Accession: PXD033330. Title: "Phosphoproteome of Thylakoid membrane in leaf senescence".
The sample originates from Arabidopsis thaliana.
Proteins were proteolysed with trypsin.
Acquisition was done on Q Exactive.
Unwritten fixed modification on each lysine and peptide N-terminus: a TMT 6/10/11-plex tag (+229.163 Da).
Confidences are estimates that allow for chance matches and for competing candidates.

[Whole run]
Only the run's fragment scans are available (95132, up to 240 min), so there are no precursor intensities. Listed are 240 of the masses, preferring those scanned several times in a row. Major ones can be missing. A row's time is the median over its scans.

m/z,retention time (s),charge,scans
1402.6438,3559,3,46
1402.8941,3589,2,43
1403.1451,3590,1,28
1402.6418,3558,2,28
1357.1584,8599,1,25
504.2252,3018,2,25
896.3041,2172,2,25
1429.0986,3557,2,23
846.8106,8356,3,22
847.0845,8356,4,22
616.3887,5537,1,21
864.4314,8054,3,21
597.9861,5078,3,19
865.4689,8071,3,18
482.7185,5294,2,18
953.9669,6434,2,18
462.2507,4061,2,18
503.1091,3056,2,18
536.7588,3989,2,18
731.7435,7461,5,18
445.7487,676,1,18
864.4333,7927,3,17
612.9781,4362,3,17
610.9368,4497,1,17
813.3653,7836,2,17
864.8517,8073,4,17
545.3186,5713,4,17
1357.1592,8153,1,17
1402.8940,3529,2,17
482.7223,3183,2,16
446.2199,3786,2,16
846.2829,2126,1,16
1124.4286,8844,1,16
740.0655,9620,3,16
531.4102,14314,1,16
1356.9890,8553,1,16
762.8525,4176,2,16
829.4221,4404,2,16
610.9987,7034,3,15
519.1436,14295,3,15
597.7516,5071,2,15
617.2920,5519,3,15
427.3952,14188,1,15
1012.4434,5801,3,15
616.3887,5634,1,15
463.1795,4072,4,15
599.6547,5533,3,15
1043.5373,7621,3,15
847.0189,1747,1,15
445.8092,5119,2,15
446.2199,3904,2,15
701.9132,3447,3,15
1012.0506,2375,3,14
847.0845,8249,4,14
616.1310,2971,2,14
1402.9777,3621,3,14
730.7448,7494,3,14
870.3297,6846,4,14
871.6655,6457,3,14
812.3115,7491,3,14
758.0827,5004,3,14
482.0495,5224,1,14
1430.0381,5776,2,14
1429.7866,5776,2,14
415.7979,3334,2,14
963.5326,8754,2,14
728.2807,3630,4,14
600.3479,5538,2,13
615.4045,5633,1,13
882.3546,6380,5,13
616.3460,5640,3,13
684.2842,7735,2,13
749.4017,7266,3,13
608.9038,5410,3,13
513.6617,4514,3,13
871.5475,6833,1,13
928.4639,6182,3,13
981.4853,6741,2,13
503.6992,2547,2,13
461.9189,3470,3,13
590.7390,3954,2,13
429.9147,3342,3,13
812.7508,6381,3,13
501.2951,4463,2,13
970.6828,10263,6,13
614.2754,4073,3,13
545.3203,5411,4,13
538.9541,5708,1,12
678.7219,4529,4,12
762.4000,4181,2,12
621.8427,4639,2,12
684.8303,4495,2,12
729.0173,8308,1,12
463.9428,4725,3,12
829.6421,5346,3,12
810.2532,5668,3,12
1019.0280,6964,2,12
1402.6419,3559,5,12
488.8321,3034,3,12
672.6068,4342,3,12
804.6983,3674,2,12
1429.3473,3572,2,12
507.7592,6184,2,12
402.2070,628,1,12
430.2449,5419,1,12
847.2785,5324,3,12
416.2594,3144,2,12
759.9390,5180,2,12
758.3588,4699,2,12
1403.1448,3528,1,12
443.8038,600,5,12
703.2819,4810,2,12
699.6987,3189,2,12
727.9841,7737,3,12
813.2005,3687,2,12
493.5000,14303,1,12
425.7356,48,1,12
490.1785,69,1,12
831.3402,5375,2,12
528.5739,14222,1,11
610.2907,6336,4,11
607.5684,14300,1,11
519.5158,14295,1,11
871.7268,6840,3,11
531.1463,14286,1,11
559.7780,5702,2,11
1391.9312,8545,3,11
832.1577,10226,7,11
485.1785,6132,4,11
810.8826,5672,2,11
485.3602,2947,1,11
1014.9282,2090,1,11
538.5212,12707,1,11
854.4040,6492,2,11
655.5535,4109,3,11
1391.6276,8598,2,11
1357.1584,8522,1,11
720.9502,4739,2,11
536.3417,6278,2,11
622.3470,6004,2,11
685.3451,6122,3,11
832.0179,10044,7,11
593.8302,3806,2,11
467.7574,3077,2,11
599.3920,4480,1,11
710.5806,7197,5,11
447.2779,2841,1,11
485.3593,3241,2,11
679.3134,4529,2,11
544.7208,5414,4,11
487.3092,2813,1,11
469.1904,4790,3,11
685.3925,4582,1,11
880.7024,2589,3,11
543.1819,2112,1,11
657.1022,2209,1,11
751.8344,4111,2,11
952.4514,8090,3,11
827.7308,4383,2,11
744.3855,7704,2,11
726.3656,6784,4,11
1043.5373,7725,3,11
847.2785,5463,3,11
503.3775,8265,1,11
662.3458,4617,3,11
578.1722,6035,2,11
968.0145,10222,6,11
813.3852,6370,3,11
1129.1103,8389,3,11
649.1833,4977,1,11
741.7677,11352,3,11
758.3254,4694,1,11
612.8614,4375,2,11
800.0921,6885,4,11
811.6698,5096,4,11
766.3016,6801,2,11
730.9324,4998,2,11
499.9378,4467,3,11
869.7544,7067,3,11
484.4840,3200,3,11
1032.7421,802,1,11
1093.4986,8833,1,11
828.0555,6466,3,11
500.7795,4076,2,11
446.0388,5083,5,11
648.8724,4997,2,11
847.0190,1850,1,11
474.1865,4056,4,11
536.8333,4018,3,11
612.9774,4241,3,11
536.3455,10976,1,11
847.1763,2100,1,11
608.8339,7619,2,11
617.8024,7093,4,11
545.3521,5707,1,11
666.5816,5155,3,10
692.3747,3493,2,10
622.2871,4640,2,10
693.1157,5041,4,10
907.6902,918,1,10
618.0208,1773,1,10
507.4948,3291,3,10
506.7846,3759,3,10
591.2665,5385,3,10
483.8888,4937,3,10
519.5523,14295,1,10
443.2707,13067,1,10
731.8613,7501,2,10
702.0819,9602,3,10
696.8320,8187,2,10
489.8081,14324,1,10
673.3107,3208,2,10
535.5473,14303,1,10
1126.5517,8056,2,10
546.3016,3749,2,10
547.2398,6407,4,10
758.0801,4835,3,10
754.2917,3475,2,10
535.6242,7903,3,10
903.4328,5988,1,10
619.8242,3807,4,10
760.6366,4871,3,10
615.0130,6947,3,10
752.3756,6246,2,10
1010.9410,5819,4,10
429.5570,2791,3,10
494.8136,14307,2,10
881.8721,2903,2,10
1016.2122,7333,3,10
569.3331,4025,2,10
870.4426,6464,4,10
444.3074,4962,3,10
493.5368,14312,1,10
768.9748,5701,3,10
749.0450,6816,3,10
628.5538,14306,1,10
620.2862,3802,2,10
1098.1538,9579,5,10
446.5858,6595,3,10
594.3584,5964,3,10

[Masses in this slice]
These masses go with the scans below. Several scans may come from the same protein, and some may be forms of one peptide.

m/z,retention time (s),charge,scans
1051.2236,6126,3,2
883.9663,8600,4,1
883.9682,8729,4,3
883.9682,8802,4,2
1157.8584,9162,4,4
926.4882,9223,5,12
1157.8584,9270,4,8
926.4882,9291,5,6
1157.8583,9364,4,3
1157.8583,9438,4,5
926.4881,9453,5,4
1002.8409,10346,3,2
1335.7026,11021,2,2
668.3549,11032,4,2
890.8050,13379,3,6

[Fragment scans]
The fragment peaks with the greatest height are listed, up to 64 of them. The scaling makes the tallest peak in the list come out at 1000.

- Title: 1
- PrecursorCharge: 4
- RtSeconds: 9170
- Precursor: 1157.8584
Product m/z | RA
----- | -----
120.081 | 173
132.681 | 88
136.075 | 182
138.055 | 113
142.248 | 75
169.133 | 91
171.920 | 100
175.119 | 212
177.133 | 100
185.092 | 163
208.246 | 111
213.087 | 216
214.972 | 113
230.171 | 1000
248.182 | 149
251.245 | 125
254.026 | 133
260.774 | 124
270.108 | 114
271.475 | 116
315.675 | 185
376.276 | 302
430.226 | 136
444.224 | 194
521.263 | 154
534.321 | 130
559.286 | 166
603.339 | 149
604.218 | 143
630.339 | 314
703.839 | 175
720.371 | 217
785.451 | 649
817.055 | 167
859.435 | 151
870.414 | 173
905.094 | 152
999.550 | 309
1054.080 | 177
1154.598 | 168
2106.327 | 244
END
Match: REDQEPGLQT[Phospho]PDLILSEVEDEKPKDVDLLPASER (tentative, 50%); else REDQEPGLQTPDLILS[Phospho]EVEDEKPKDVDLLPASER (doubtful, 10%)
Source protein: hypothetical protein (At5g14120, A0A178UJV5), if the peptide is right
Assigned peaks (top candidate):
m/z 230.17: tag ion
m/z 785.45: y7
m/z 630.34: b3
m/z 999.55: y9
m/z 175.12: y1
m/z 444.22: b5++
m/z 315.68: b3++
m/z 870.41: b5-NH3
m/z 1154.60: b8
m/z 559.29: y5
m/z 521.26: b7++

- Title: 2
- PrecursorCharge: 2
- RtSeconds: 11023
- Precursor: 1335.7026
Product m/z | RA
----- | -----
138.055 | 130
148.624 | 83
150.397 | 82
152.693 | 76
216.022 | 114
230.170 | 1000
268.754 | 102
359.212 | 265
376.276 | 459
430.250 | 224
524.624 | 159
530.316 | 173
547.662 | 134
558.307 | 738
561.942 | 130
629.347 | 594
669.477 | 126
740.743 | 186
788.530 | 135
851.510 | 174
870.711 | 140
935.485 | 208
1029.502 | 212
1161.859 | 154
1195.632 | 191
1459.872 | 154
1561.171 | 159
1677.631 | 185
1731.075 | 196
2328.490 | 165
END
Match: EAQAVADDVFSLFISEEVDK (fairly confident, 90%)
Source protein: ATP synthase gamma chain 1, chloroplastic (ATPC1, Q01908)
Assigned peaks:
m/z 230.17: tag ion
m/z 558.31: b3
m/z 629.35: b4
m/z 376.28: y1
m/z 359.21: b1
m/z 430.25: b2
m/z 1029.50: b8
m/z 935.49: y6
m/z 1195.63: y8
m/z 530.32: a3

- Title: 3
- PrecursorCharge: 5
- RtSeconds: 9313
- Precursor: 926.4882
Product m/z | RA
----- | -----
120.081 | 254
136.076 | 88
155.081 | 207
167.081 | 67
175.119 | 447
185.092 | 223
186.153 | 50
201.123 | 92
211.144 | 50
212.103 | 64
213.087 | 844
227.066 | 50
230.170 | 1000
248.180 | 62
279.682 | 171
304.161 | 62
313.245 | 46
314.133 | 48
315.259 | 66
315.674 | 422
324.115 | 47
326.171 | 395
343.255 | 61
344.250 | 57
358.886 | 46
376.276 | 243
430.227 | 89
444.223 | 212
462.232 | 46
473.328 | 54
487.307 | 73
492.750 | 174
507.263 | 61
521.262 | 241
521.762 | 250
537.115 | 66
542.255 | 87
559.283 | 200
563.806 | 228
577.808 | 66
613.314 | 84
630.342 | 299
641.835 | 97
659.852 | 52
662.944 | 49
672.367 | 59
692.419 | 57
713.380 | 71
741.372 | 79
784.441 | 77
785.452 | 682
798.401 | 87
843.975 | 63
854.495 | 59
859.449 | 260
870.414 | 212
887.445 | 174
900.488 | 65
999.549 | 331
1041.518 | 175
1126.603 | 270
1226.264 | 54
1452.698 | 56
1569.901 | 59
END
Match: REDQEPGLQTPDLILS[Phospho]EVEDEKPKDVDLLPASER (tentative, 55%); else REDQEPGLQT[Phospho]PDLILSEVEDEKPKDVDLLPASER (doubtful, 35%)
Source protein: hypothetical protein (At5g14120, A0A178UJV5)
Assigned peaks (top candidate):
m/z 230.17: tag ion
m/z 213.09: int(PD)
m/z 785.45: y7
m/z 175.12: y1
m/z 315.67: b3++
m/z 326.17: int(PDL)
m/z 999.55: y9
m/z 630.34: b3
m/z 859.45: a5
m/z 521.76: b7++ M+1
m/z 521.26: b7++
m/z 185.09: int(PD-CO)
m/z 870.41: b5-NH3
m/z 444.22: b5++
m/z 155.08: int(PG)
m/z 559.28: y5
m/z 1041.52: b7
m/z 887.45: b5
m/z 492.75: b6++
m/z 641.84: b9++
m/z 798.40: b12++
m/z 542.26: y5-NH3
m/z 613.31: b3-NH3
m/z 741.37: b4-NH3
m/z 784.44: int(PKDVD)
m/z 487.31: int(EK)
m/z 577.81: b8++
m/z 900.49: y8
m/z 304.16: y2
m/z 672.37: y6
m/z 211.14: int(LP)
m/z 314.13: int(TPD)
m/z 462.23: y4

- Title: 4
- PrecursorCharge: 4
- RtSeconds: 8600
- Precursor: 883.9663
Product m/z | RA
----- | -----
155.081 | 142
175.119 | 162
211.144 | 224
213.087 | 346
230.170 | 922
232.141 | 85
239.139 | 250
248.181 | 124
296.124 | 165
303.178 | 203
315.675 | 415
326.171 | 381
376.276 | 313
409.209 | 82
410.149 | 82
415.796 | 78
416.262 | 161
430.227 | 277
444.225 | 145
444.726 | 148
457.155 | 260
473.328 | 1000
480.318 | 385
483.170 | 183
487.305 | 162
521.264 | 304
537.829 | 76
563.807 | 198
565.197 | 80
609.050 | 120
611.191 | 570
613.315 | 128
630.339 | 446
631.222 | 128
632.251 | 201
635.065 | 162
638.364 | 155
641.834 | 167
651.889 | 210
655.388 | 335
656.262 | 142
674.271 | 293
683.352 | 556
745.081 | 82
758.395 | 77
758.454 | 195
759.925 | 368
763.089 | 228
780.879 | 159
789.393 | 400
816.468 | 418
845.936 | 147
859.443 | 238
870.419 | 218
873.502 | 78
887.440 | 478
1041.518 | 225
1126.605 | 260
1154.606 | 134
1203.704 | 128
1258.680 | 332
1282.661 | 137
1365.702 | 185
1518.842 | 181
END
Match: REDQEPGLQT[Phospho]PDLILSEVEDEKPK (confident, 99%)
Source protein: hypothetical protein (At5g14120, A0A178UJV5)
Assigned peaks:
m/z 473.33: y2
m/z 230.17: tag ion
m/z 683.35: b10-H3PO4++
m/z 887.44: b5
m/z 630.34: b3
m/z 816.47: y10++
m/z 315.68: b3++
m/z 789.39: b12-H3PO4++
m/z 480.32: y4++
m/z 326.17: int(PDL)
m/z 759.93: y9++
m/z 213.09: int(PD)
m/z 376.28: y1
m/z 521.26: b7++
m/z 1126.61: a8
m/z 859.44: a5
m/z 1041.52: b7
m/z 870.42: b5-NH3
m/z 651.89: y7++
m/z 1365.70: b10-H3PO4
m/z 1518.84: y9
m/z 641.83: b9++
m/z 487.31: int(EK)
m/z 444.73: b5++ M+1
m/z 845.94: b13-H3PO4++
m/z 444.23: b5++
m/z 155.08: int(PG)
m/z 1282.66: b9
m/z 1154.61: b8
m/z 1203.70: y6
m/z 613.32: b3-NH3
m/z 415.80: y3++
m/z 758.40: b4
m/z 537.83: y5++

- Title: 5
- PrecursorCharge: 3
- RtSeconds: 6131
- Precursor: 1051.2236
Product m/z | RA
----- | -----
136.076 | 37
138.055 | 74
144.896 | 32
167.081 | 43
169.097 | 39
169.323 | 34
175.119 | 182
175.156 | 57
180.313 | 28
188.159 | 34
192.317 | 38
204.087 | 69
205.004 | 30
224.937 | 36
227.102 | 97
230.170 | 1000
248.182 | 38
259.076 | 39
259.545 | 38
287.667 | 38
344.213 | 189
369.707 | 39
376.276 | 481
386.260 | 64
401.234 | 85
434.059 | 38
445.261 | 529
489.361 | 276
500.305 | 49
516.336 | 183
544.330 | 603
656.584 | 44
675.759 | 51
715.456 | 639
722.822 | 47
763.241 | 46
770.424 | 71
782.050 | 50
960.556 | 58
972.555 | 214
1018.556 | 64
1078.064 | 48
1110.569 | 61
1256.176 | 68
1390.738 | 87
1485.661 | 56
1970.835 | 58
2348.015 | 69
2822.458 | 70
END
Match: NTVPEQET[Phospho]PKVATEESSAPEIK (fairly confident, 90%)
Source protein: Dehydrin ERD10 (ERD10, P42759)
Assigned peaks:
m/z 230.17: tag ion
m/z 715.46: y4
m/z 544.33: b3
m/z 445.26: b2
m/z 376.28: y1
m/z 489.36: y2
m/z 972.56: y14++
m/z 344.21: b1
m/z 516.34: a3
m/z 227.10: int(PE)
m/z 1390.74: y11
m/z 770.42: b5
m/z 1018.56: parent-H3PO4+++
m/z 1110.57: b8-H3PO4
m/z 960.56: y7
m/z 169.10: int(AP)

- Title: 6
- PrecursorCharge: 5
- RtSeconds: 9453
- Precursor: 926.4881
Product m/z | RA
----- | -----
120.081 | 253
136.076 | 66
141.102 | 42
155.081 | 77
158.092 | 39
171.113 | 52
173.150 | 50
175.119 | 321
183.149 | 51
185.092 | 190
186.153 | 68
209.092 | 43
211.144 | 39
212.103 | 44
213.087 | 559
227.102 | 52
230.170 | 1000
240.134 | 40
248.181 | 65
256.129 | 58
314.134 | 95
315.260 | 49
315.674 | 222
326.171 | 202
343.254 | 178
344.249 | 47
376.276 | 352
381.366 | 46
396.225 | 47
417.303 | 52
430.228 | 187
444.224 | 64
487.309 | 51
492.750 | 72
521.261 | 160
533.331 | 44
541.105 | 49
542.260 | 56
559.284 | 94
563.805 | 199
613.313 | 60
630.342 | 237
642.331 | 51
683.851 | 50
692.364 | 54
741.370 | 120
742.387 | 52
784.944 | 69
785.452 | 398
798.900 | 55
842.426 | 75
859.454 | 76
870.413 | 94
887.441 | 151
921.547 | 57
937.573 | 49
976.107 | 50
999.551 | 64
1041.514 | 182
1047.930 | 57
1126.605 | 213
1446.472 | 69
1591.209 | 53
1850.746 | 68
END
Against scan 4, this peptide measures about 1095.57 Da heavier. Recurring here: scan 4's b3, b3++, b5, b5++, b7 and b7++.
Match: REDQEPGLQT[Phospho]PDLILSEVEDEKPKDVDLLPASER (tentative, 60%); else REDQEPGLQTPDLILS[Phospho]EVEDEKPKDVDLLPASER (doubtful, 30%)
Source protein: hypothetical protein (At5g14120, A0A178UJV5)
Assigned peaks (top candidate):
m/z 230.17: tag ion
m/z 785.45: y7
m/z 175.12: y1
m/z 630.34: b3
m/z 315.67: b3++
m/z 326.17: int(PDL)
m/z 1041.51: b7
m/z 521.26: b7++
m/z 887.44: b5
m/z 741.37: b4-NH3
m/z 870.41: b5-NH3
m/z 559.28: y5
m/z 492.75: b6++
m/z 784.94: y12++
m/z 999.55: y9
m/z 444.22: b5++
m/z 613.31: b3-NH3
m/z 256.13: int(PAS)
m/z 542.26: y5-NH3
m/z 396.23: int(PGLQ)
m/z 158.09: y1-NH3

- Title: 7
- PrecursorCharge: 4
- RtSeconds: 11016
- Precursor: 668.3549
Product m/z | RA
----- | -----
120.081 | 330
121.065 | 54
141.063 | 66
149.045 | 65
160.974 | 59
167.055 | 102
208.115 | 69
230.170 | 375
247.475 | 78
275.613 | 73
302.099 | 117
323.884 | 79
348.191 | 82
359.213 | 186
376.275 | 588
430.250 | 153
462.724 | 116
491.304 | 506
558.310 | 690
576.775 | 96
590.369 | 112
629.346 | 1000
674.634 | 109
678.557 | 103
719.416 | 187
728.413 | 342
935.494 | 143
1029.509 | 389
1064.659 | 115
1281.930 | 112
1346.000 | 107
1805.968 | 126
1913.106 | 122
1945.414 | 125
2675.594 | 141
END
Same neutral mass as scan 2, in a different charge state and at about the same time. Recurring here: that scan's b1, b2, b3, b4, b8, y1 and y6.
Match: EAQAVADDVFSLFISEEVDK (confident, 99%)
Source protein: ATP synthase gamma chain 1, chloroplastic (ATPC1, Q01908)
Assigned peaks:
m/z 629.35: b4
m/z 558.31: b3
m/z 376.28: y1
m/z 491.30: y2
m/z 1029.51: b8
m/z 230.17: tag ion
m/z 728.41: b5
m/z 120.08: immonium F
m/z 719.42: y4
m/z 359.21: b1
m/z 430.25: b2
m/z 935.49: y6
m/z 302.10: int(ADD)
m/z 590.37: y3
m/z 348.19: int(FSL)

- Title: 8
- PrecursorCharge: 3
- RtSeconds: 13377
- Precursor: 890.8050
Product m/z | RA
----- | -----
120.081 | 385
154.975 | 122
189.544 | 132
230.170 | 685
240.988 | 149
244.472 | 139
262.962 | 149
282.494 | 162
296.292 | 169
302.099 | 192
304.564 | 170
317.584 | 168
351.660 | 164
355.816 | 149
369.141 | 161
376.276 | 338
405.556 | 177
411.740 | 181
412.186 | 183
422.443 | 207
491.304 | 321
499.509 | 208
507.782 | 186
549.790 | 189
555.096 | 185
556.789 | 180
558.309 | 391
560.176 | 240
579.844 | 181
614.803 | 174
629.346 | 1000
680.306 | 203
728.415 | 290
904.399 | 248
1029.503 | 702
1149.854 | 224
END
Same neutral mass as scan 2, at another charge, but 39 min later. Recurring here: scan 2's b3, b4, b8 and y1.
Match: EAQAVADDVFSLFISEEVDK (fairly confident, 90%)
Source protein: ATP synthase gamma chain 1, chloroplastic (ATPC1, Q01908)
Assigned peaks:
m/z 629.35: b4
m/z 1029.50: b8
m/z 230.17: tag ion
m/z 558.31: b3
m/z 120.08: immonium F
m/z 376.28: y1
m/z 491.30: y2
m/z 728.42: b5
m/z 302.10: int(ADD)

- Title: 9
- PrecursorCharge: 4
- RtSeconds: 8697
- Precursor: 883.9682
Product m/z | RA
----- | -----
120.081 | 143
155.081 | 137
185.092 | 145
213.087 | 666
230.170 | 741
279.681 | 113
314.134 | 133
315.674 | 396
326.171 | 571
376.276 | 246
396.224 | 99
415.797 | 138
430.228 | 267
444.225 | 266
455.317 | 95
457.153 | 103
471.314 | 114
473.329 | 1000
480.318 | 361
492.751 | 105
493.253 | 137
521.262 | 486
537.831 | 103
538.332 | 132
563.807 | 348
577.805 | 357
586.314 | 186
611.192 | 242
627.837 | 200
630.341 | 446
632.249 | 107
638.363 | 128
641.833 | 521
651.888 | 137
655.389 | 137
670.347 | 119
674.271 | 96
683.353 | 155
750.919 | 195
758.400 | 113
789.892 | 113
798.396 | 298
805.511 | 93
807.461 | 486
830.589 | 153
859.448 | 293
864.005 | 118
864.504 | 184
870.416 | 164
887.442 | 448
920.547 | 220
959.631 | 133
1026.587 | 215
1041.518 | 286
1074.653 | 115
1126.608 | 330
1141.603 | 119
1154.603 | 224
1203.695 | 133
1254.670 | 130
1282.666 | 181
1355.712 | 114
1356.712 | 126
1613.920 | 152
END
Same precursor as scan 4, but 2 min later. A modification may sit on another residue here, which would move the fragments between the two sites. Recurring here: that scan's b9++, y1, y2, y3++, y4++, y5++, y6 and y7++.
Match: REDQEPGLQTPDLILS[Phospho]EVEDEKPK (confident, 99%)
Source protein: hypothetical protein (At5g14120, A0A178UJV5)
Assigned peaks:
m/z 473.33: y2
m/z 230.17: tag ion
m/z 213.09: int(PD)
m/z 326.17: int(PDL)
m/z 641.83: b9++
m/z 521.26: b7++
m/z 807.46: y10-H3PO4++
m/z 887.44: b5
m/z 630.34: b3
m/z 315.67: b3++
m/z 480.32: y4++
m/z 577.81: b8++
m/z 1126.61: a8
m/z 798.40: b12++
m/z 859.45: a5
m/z 1041.52: b7
m/z 444.23: b5++
m/z 376.28: y1
m/z 1154.60: b8
m/z 920.55: y12-H3PO4++
m/z 1026.59: y14-H3PO4++
m/z 750.92: y9-H3PO4++
m/z 864.50: y11-H3PO4++ M+1
m/z 1282.67: b9
m/z 870.42: b5-NH3
m/z 683.35: b10-H2O++
m/z 830.59: y3
m/z 1613.92: y10-H3PO4
m/z 185.09: int(PD-CO)
m/z 415.80: y3++
m/z 155.08: int(PG)
m/z 651.89: y7++
m/z 959.63: y4
m/z 1203.70: y6
m/z 314.13: int(TPD)
m/z 538.33: y5++ M+1
m/z 1254.67: a9
m/z 864.01: y11-H3PO4++
m/z 1074.65: y5
m/z 471.31: y4-H2O++
m/z 758.40: b4
m/z 492.75: b6++
m/z 537.83: y5++
m/z 396.22: int(PGLQ)
m/z 455.32: y2-H2O

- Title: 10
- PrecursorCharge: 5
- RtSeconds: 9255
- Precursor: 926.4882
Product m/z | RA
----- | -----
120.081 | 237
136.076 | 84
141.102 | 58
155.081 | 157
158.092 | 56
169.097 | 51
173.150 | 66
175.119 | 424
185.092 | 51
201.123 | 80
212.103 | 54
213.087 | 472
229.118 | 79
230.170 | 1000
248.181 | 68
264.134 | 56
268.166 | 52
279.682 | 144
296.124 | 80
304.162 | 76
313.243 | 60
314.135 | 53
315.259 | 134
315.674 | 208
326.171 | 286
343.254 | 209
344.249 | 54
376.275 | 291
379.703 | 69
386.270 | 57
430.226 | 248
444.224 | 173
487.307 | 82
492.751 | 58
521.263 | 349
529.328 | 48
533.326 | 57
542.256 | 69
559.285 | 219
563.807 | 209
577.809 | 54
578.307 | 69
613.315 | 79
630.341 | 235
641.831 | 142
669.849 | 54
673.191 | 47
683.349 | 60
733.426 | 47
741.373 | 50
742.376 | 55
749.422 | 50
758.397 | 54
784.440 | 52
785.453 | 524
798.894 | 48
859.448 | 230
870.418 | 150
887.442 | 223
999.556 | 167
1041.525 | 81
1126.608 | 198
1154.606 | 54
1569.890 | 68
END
Relative to scan 9, the neutral mass is about 1095.56 Da heavier. Shared peaks include scan 9's b5, b5++, b6++, b7, b7++, b8, b8++ and b9++.
Match: REDQEPGLQT[Phospho]PDLILSEVEDEKPKDVDLLPASER (fairly confident, 85%)
Source protein: hypothetical protein (At5g14120, A0A178UJV5)
Assigned peaks:
m/z 230.17: tag ion
m/z 785.45: y7
m/z 213.09: int(PD)
m/z 175.12: y1
m/z 521.26: b7++
m/z 326.17: int(PDL)
m/z 630.34: b3
m/z 859.45: a5
m/z 887.44: b5
m/z 559.29: y5
m/z 315.67: b3++
m/z 1126.61: a8
m/z 444.22: b5++
m/z 999.56: y9
m/z 155.08: int(PG)
m/z 870.42: b5-NH3
m/z 641.83: b9++
m/z 487.31: int(EK)
m/z 1041.53: b7
m/z 201.12: int(LS)
m/z 229.12: int(DL)
m/z 613.32: b3-NH3
m/z 304.16: y2
m/z 379.70: b4++
m/z 542.26: y5-NH3
m/z 578.31: b8++ M+1
m/z 683.35: b10-H3PO4++
m/z 141.10: int(PA-CO)
m/z 492.75: b6++
m/z 386.27: b1
m/z 158.09: y1-NH3
m/z 577.81: b8++
m/z 1154.61: b8
m/z 758.40: b4
m/z 784.44: int(PKDVD)
m/z 268.17: int(PGL)
m/z 169.10: int(PA)
m/z 185.09: int(PD-CO)
m/z 741.37: b4-NH3

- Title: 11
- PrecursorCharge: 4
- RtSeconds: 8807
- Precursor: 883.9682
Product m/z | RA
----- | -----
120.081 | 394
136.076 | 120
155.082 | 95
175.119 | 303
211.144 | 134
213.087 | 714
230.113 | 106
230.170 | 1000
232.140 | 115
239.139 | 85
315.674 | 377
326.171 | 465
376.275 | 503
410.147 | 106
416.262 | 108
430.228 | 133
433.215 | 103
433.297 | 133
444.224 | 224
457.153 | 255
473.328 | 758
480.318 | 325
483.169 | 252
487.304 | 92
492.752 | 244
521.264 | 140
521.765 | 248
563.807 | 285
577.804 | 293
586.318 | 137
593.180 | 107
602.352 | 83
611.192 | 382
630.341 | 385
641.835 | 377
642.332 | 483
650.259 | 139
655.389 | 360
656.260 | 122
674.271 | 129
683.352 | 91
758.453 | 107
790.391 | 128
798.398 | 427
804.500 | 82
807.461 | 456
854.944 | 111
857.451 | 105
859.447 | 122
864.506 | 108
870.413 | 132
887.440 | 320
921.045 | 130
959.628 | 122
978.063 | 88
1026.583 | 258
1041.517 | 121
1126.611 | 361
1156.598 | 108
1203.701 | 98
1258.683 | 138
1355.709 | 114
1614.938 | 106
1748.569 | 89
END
Same precursor as scan 9, but 2 min later. Recurring here: that scan's b8++, b9++, b12++, y1, y2, y4, y4++ and y6.
Match: REDQEPGLQTPDLILS[Phospho]EVEDEKPK (confident, 99%)
Source protein: hypothetical protein (At5g14120, A0A178UJV5)
Assigned peaks:
m/z 230.17: tag ion
m/z 473.33: y2
m/z 213.09: int(PD)
m/z 376.28: y1
m/z 642.33: b9++ M+1
m/z 326.17: int(PDL)
m/z 807.46: y10-H3PO4++
m/z 798.40: b12++
m/z 630.34: b3
m/z 315.67: b3++
m/z 641.84: b9++
m/z 480.32: y4++
m/z 887.44: b5
m/z 577.80: b8++
m/z 1026.58: y14-H3PO4++
m/z 492.75: b6++
m/z 444.22: b5++
m/z 521.26: b7++
m/z 870.41: b5-NH3
m/z 959.63: y4
m/z 859.45: a5
m/z 1041.52: b7
m/z 854.94: b13++
m/z 230.11: int(QT)
m/z 1203.70: y6
m/z 155.08: int(PG)
m/z 487.30: int(EK)
m/z 683.35: b10-H2O++
m/z 978.06: y13-H3PO4++
m/z 602.35: y6++

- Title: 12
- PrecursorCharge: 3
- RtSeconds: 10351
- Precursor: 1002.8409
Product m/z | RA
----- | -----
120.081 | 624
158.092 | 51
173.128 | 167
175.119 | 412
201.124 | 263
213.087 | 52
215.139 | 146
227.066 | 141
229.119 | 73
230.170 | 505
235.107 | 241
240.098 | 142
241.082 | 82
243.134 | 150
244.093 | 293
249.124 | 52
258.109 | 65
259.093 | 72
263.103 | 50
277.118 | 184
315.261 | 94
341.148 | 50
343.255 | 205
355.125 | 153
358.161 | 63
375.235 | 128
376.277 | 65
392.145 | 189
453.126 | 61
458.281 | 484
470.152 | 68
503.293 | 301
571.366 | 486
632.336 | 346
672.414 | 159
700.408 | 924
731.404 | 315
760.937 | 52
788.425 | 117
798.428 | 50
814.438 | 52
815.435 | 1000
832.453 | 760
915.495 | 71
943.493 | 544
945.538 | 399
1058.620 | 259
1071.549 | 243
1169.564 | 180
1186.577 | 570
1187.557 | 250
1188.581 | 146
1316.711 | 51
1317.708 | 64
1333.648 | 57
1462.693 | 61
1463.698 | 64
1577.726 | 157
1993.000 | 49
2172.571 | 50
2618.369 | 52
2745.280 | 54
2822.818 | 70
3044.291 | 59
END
Match: IDLEDQQDFEDLEELLTVEQTVR (confident, 99%)
Source protein: hypothetical protein (AT9943_LOCUS5207, A0A7G2E850)
Assigned peaks:
m/z 815.44: b5
m/z 700.41: b4
m/z 832.45: y7
m/z 120.08: immonium F
m/z 1186.58: b8
m/z 943.49: b6
m/z 230.17: tag ion
m/z 571.37: b3
m/z 458.28: b2
m/z 175.12: y1
m/z 945.54: y8
m/z 632.34: y5
m/z 731.40: y6
m/z 503.29: y4
m/z 244.09: int(DQ)
m/z 201.12: int(TV)
m/z 1058.62: y9
m/z 1071.55: b7
m/z 235.11: int(DF-CO)
m/z 343.26: b1
m/z 392.15: int(DFE)
m/z 277.12: int(FE)
m/z 173.13: int(TV-CO)
m/z 672.41: a4
m/z 1577.73: b11
m/z 243.13: int(LE)
m/z 215.14: int(LT)
m/z 240.10: int(EQ-H2O)
m/z 375.24: y3
m/z 315.26: a1
m/z 241.08: int(EE-H2O)
m/z 229.12: int(DL)
m/z 259.09: int(EE)
m/z 915.50: a6
m/z 258.11: int(EQ)
m/z 1317.71: y11 M+1
m/z 1463.70: b10 M+1
m/z 358.16: int(DLE)
m/z 1462.69: b10
m/z 1333.65: b9
m/z 249.12: int(FE-CO)
m/z 814.44: y7-H2O
m/z 158.09: y1-NH3
m/z 1316.71: y11
m/z 263.10: int(DF)

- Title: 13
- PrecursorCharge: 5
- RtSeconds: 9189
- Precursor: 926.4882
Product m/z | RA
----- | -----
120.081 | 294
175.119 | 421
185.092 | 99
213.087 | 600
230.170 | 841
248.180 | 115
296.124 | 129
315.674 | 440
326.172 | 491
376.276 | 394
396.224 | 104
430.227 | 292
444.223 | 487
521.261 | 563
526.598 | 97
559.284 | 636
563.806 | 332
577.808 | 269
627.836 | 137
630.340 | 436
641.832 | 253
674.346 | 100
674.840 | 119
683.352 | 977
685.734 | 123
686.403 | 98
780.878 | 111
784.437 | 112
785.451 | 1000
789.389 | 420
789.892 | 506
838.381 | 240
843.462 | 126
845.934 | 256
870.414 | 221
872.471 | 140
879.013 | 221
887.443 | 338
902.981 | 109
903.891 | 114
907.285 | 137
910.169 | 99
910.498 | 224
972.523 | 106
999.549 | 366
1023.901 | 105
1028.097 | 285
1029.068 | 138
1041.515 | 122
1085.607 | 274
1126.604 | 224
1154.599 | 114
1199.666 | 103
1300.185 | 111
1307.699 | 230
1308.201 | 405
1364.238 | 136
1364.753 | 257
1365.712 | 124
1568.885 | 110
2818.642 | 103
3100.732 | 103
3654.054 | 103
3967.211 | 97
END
The same precursor as scan 10. Shared peaks include that scan's b7++, b8, b8++, b9++, y1, y5, y7 and y9.
Match: REDQEPGLQT[Phospho]PDLILSEVEDEKPKDVDLLPASER (confident, 99%)
Source protein: hypothetical protein (At5g14120, A0A178UJV5)
Assigned peaks:
m/z 785.45: y7
m/z 683.35: b10-H3PO4++
m/z 230.17: tag ion
m/z 559.28: y5
m/z 213.09: int(PD)
m/z 521.26: b7++
m/z 789.89: b12-H3PO4++ M+1
m/z 326.17: int(PDL)
m/z 444.22: b5++
m/z 315.67: b3++
m/z 630.34: b3
m/z 175.12: y1
m/z 789.39: b12-H3PO4++
m/z 1308.20: y19++ M+1
m/z 999.55: y9
m/z 887.44: b5
m/z 1028.10: y14++
m/z 1085.61: y15++
m/z 577.81: b8++
m/z 845.93: b13-H3PO4++
m/z 641.83: b9++
m/z 838.38: b12++
m/z 1307.70: y19++
m/z 1126.60: a8
m/z 870.41: b5-NH3
m/z 1364.24: y20++
m/z 685.73: y14+++
m/z 1041.52: b7
m/z 1154.60: b8
m/z 784.44: int(PKDVD)
m/z 1568.89: y12
m/z 396.22: int(PGLQ)
m/z 1199.67: y17++
m/z 185.09: int(PD-CO)

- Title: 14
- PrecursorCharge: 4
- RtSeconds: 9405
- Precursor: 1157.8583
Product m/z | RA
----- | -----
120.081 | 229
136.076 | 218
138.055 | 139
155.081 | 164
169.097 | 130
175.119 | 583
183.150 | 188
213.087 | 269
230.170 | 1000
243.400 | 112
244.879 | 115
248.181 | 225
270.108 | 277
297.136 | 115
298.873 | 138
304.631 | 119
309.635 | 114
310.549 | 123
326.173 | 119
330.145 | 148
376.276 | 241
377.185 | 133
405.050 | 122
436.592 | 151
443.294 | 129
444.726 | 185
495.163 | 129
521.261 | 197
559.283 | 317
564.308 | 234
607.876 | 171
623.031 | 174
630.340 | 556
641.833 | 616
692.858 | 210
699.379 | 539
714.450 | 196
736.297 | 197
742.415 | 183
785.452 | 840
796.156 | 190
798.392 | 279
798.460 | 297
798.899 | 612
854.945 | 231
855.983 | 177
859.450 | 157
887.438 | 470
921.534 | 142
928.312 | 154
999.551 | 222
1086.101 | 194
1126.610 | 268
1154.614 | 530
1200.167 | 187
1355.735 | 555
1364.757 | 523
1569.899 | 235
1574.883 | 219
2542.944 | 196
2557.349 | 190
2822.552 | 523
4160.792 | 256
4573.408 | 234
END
The same neutral mass as scan 10, at another charge, but 3 min later. A modification may sit on another residue here, which would move the fragments between the two sites. Shared peaks include that scan's b3, b5, b7++, b9++, y1, y5, y7 and y9.
Match: REDQEPGLQTPDLILS[Phospho]EVEDEKPKDVDLLPASER (fairly confident, 90%)
Source protein: hypothetical protein (At5g14120, A0A178UJV5)
Assigned peaks:
m/z 230.17: tag ion
m/z 785.45: y7
m/z 641.83: b9++
m/z 175.12: y1
m/z 630.34: b3
m/z 2822.55: y21-H3PO4
m/z 887.44: b5
m/z 559.28: y5
m/z 798.39: b12++
m/z 854.95: b13++
m/z 999.55: y9
m/z 521.26: b7++
m/z 859.45: a5
m/z 326.17: int(PDL)

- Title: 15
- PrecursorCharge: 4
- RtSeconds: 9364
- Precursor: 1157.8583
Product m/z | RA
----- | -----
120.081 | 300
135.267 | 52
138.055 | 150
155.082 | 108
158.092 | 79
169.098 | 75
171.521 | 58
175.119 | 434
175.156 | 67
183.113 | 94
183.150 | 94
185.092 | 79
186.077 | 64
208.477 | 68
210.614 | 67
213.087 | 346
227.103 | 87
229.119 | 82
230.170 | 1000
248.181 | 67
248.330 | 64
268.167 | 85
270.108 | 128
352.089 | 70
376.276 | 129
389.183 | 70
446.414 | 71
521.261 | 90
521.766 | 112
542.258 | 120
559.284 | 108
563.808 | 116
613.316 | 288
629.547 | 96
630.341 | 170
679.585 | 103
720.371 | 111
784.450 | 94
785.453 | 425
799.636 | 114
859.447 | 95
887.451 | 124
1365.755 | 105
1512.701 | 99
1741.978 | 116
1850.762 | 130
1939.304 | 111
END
Match: REDQEPGLQT[Phospho]PDLILSEVEDEKPKDVDLLPASER (tentative, 50%); else REDQEPGLQTPDLILS[Phospho]EVEDEKPKDVDLLPASER (doubtful, 10%)
Source protein: hypothetical protein (At5g14120, A0A178UJV5), if the peptide is right
Assigned peaks (top candidate):
m/z 230.17: tag ion
m/z 175.12: y1
m/z 785.45: y7
m/z 613.32: b3-NH3
m/z 630.34: b3
m/z 887.45: b5
m/z 542.26: y5-NH3
m/z 521.77: b7++ M+1
m/z 559.28: y5
m/z 859.45: a5
m/z 521.26: b7++
m/z 268.17: int(PGL)
m/z 158.09: y1-NH3

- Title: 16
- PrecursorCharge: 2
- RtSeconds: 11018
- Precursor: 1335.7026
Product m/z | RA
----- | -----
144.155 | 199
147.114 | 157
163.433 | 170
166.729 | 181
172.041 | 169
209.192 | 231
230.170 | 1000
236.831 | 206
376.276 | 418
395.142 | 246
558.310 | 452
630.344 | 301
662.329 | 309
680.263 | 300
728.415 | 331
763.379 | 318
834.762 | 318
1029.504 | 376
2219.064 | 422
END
Same precursor as scan 2 and at about the same time. Shared peaks include that scan's b3, b8 and y1.
Match: EAQAVADDVFSLFISEEVDK (tentative, 60%)
Source protein: ATP synthase gamma chain 1, chloroplastic (ATPC1, Q01908), if the peptide is right
Assigned peaks:
m/z 230.17: tag ion
m/z 558.31: b3
m/z 376.28: y1
m/z 1029.50: b8
m/z 728.42: b5

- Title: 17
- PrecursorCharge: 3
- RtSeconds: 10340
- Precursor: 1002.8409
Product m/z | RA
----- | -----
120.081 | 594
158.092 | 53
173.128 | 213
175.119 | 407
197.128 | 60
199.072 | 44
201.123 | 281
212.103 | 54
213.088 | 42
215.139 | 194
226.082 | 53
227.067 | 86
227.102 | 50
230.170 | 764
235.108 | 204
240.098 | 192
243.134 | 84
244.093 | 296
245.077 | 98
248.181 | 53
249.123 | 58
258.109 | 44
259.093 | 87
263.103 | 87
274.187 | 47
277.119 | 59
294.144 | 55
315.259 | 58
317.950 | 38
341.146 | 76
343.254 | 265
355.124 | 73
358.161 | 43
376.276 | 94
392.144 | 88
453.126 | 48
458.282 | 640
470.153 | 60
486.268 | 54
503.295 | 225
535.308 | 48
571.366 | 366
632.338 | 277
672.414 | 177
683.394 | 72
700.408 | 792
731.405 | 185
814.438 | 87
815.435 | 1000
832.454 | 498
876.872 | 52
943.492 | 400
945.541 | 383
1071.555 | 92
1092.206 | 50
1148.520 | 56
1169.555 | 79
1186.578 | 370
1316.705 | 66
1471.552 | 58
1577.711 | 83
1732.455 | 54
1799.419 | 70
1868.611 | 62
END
Same precursor as scan 12 and at about the same time. The peaks in common include that scan's b11, y1, y4, y5, y6, y7, y8 and y11.
Match: IDLEDQQDFEDLEELLTVEQTVR (confident, 99%)
Source protein: hypothetical protein (AT9943_LOCUS5207, A0A7G2E850)
Assigned peaks:
m/z 815.44: b5
m/z 700.41: b4
m/z 230.17: tag ion
m/z 458.28: b2
m/z 120.08: immonium F
m/z 832.45: y7
m/z 175.12: y1
m/z 943.49: b6
m/z 945.54: y8
m/z 1186.58: b8
m/z 571.37: b3
m/z 244.09: int(DQ)
m/z 201.12: int(TV)
m/z 632.34: y5
m/z 343.25: b1
m/z 503.30: y4
m/z 173.13: int(TV-CO)
m/z 235.11: int(DF-CO)
m/z 215.14: int(LT)
m/z 240.10: int(EQ-H2O)
m/z 731.41: y6
m/z 672.41: a4
m/z 245.08: int(ED)
m/z 1071.56: b7
m/z 392.14: int(DFE)
m/z 259.09: int(EE)
m/z 814.44: y7-H2O
m/z 263.10: int(DF)
m/z 227.07: int(ED-H2O)
m/z 243.13: int(LE)
m/z 1577.71: b11
m/z 1169.56: b8-NH3
m/z 1316.71: y11
m/z 197.13: int(LT-H2O)
m/z 277.12: int(FE)
m/z 249.12: int(FE-CO)
m/z 315.26: a1
m/z 486.27: y4-NH3
m/z 158.09: y1-NH3
m/z 274.19: y2
m/z 258.11: int(EQ)
m/z 358.16: int(DLE)

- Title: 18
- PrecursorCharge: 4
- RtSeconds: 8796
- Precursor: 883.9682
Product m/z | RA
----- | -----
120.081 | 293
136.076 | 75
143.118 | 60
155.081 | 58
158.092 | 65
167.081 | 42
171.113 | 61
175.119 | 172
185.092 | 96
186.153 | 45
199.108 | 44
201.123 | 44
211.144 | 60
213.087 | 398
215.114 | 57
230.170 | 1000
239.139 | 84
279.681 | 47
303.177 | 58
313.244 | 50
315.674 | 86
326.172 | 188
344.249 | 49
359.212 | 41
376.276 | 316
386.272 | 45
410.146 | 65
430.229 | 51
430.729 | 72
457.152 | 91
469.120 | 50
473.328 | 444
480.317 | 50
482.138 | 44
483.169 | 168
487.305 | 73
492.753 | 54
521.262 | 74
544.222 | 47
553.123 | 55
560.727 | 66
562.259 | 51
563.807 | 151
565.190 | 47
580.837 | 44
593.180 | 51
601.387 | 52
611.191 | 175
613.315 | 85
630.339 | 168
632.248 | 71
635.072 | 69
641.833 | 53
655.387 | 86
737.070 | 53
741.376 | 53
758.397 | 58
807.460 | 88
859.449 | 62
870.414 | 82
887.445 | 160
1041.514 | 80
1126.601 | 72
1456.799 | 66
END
The same precursor as scan 9, but 2 min later. Shared peaks include that scan's b5, b6++, b7, b7++, b9++, y1, y2 and y4++.
Match: REDQEPGLQTPDLILS[Phospho]EVEDEKPK (tentative, 60%); else REDQEPGLQT[Phospho]PDLILSEVEDEKPK (doubtful, 30%)
Source protein: hypothetical protein (At5g14120, A0A178UJV5)
Assigned peaks (top candidate):
m/z 230.17: tag ion
m/z 473.33: y2
m/z 376.28: y1
m/z 326.17: int(PDL)
m/z 630.34: b3
m/z 887.45: b5
m/z 807.46: y10-H3PO4++
m/z 315.67: b3++
m/z 613.32: b3-NH3
m/z 870.41: b5-NH3
m/z 1041.51: b7
m/z 521.26: b7++
m/z 859.45: a5
m/z 758.40: b4
m/z 492.75: b6++
m/z 641.83: b9++
m/z 741.38: b4-NH3
m/z 480.32: y4++
m/z 386.27: b1

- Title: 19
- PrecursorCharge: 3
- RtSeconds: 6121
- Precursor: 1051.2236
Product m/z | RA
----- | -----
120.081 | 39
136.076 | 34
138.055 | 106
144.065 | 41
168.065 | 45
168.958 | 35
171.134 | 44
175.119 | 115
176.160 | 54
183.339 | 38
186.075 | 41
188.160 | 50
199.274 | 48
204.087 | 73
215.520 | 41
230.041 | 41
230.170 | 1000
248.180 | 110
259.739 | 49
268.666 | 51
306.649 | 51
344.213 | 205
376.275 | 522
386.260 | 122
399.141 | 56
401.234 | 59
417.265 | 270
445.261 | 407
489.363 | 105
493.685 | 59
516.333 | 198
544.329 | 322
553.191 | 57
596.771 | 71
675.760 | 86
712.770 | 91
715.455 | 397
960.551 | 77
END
Same precursor as scan 5 and at about the same time. Recurring here: scan 5's b1, b2, b3, y1, y2, y4 and y7.
Match: NTVPEQET[Phospho]PKVATEESSAPEIK (leaning, 70%); else NTVPEQETPKVAT[Phospho]EESSAPEIK (doubtful, 15%)
Source protein: Dehydrin ERD10 (ERD10, P42759)
Assigned peaks (top candidate):
m/z 230.17: tag ion
m/z 376.28: y1
m/z 445.26: b2
m/z 715.46: y4
m/z 544.33: b3
m/z 417.27: a2
m/z 344.21: b1
m/z 516.33: a3
m/z 489.36: y2
m/z 960.55: y7

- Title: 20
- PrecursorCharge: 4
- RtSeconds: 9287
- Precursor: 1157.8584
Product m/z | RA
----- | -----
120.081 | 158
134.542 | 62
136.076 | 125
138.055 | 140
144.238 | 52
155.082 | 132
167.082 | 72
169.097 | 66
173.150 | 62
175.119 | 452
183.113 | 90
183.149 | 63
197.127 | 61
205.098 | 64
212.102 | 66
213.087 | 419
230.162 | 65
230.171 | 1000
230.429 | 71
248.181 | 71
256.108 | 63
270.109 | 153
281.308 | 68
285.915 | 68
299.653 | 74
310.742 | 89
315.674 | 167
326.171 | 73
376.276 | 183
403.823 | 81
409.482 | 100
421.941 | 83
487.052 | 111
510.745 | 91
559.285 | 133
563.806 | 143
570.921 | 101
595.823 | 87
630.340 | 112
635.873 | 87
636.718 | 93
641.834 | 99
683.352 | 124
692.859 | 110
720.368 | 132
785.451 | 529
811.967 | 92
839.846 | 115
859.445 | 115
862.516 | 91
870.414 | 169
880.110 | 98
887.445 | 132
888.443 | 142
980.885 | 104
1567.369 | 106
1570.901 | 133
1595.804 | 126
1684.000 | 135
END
Same neutral mass as scan 10, in a different charge state. Shared peaks include that scan's b3, b3++, b5, b9++, y1, y5 and y7.
Match: REDQEPGLQT[Phospho]PDLILSEVEDEKPKDVDLLPASER (tentative, 55%); else REDQEPGLQTPDLILS[Phospho]EVEDEKPKDVDLLPASER (doubtful, 5%)
Source protein: hypothetical protein (At5g14120, A0A178UJV5), if the peptide is right
Assigned peaks (top candidate):
m/z 230.17: tag ion
m/z 785.45: y7
m/z 175.12: y1
m/z 870.41: b5-NH3
m/z 315.67: b3++
m/z 888.44: b5 M+1
m/z 559.29: y5
m/z 887.45: b5
m/z 683.35: b10-H3PO4++
m/z 859.45: a5
m/z 630.34: b3
m/z 641.83: b9++
m/z 326.17: int(PDL)

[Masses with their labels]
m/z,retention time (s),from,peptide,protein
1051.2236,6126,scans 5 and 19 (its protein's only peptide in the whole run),NTVPEQET[Phospho]PKVATEESSAPEIK,ERD10 (rests on one peptide)
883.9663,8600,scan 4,REDQEPGLQT[Phospho]PDLILSEVEDEKPK,hypothetical protein (A0A178UJV5)
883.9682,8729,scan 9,REDQEPGLQTPDLILS[Phospho]EVEDEKPK,hypothetical protein (A0A178UJV5)
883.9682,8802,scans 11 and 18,REDQEPGLQTPDLILS[Phospho]EVEDEKPK,hypothetical protein (A0A178UJV5)
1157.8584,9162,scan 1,REDQEPGLQT[Phospho]PDLILSEVEDEKPKDVDLLPASER (only a guess),"hypothetical protein (A0A178UJV5), if the peptide is right"
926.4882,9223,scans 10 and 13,REDQEPGLQT[Phospho]PDLILSEVEDEKPKDVDLLPASER,hypothetical protein (A0A178UJV5)
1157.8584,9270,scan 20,REDQEPGLQT[Phospho]PDLILSEVEDEKPKDVDLLPASER (uncertain),"hypothetical protein (A0A178UJV5), if the peptide is right"
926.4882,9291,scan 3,REDQEPGLQTPDLILS[Phospho]EVEDEKPKDVDLLPASER (site uncertain),hypothetical protein (A0A178UJV5)
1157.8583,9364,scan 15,REDQEPGLQT[Phospho]PDLILSEVEDEKPKDVDLLPASER (only a guess),"hypothetical protein (A0A178UJV5), if the peptide is right"
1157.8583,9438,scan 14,REDQEPGLQTPDLILS[Phospho]EVEDEKPKDVDLLPASER,hypothetical protein (A0A178UJV5)
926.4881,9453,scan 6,REDQEPGLQT[Phospho]PDLILSEVEDEKPKDVDLLPASER (site uncertain),hypothetical protein (A0A178UJV5)
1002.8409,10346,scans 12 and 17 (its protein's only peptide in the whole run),IDLEDQQDFEDLEELLTVEQTVR,hypothetical protein (A0A7G2E850) (rests on one peptide)
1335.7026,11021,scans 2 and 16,EAQAVADDVFSLFISEEVDK,ATPC1
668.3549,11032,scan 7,EAQAVADDVFSLFISEEVDK,ATPC1
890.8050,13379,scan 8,EAQAVADDVFSLFISEEVDK,ATPC1

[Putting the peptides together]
- Scans 3, 4, 6, 9, 10, 11, 13, 14 and 18: 2 peptides of hypothetical protein (At5g14120, A0A178UJV5). These scans cover residues 286-319 of its 579 residues. Scans 1, 15 and 20 may belong here too.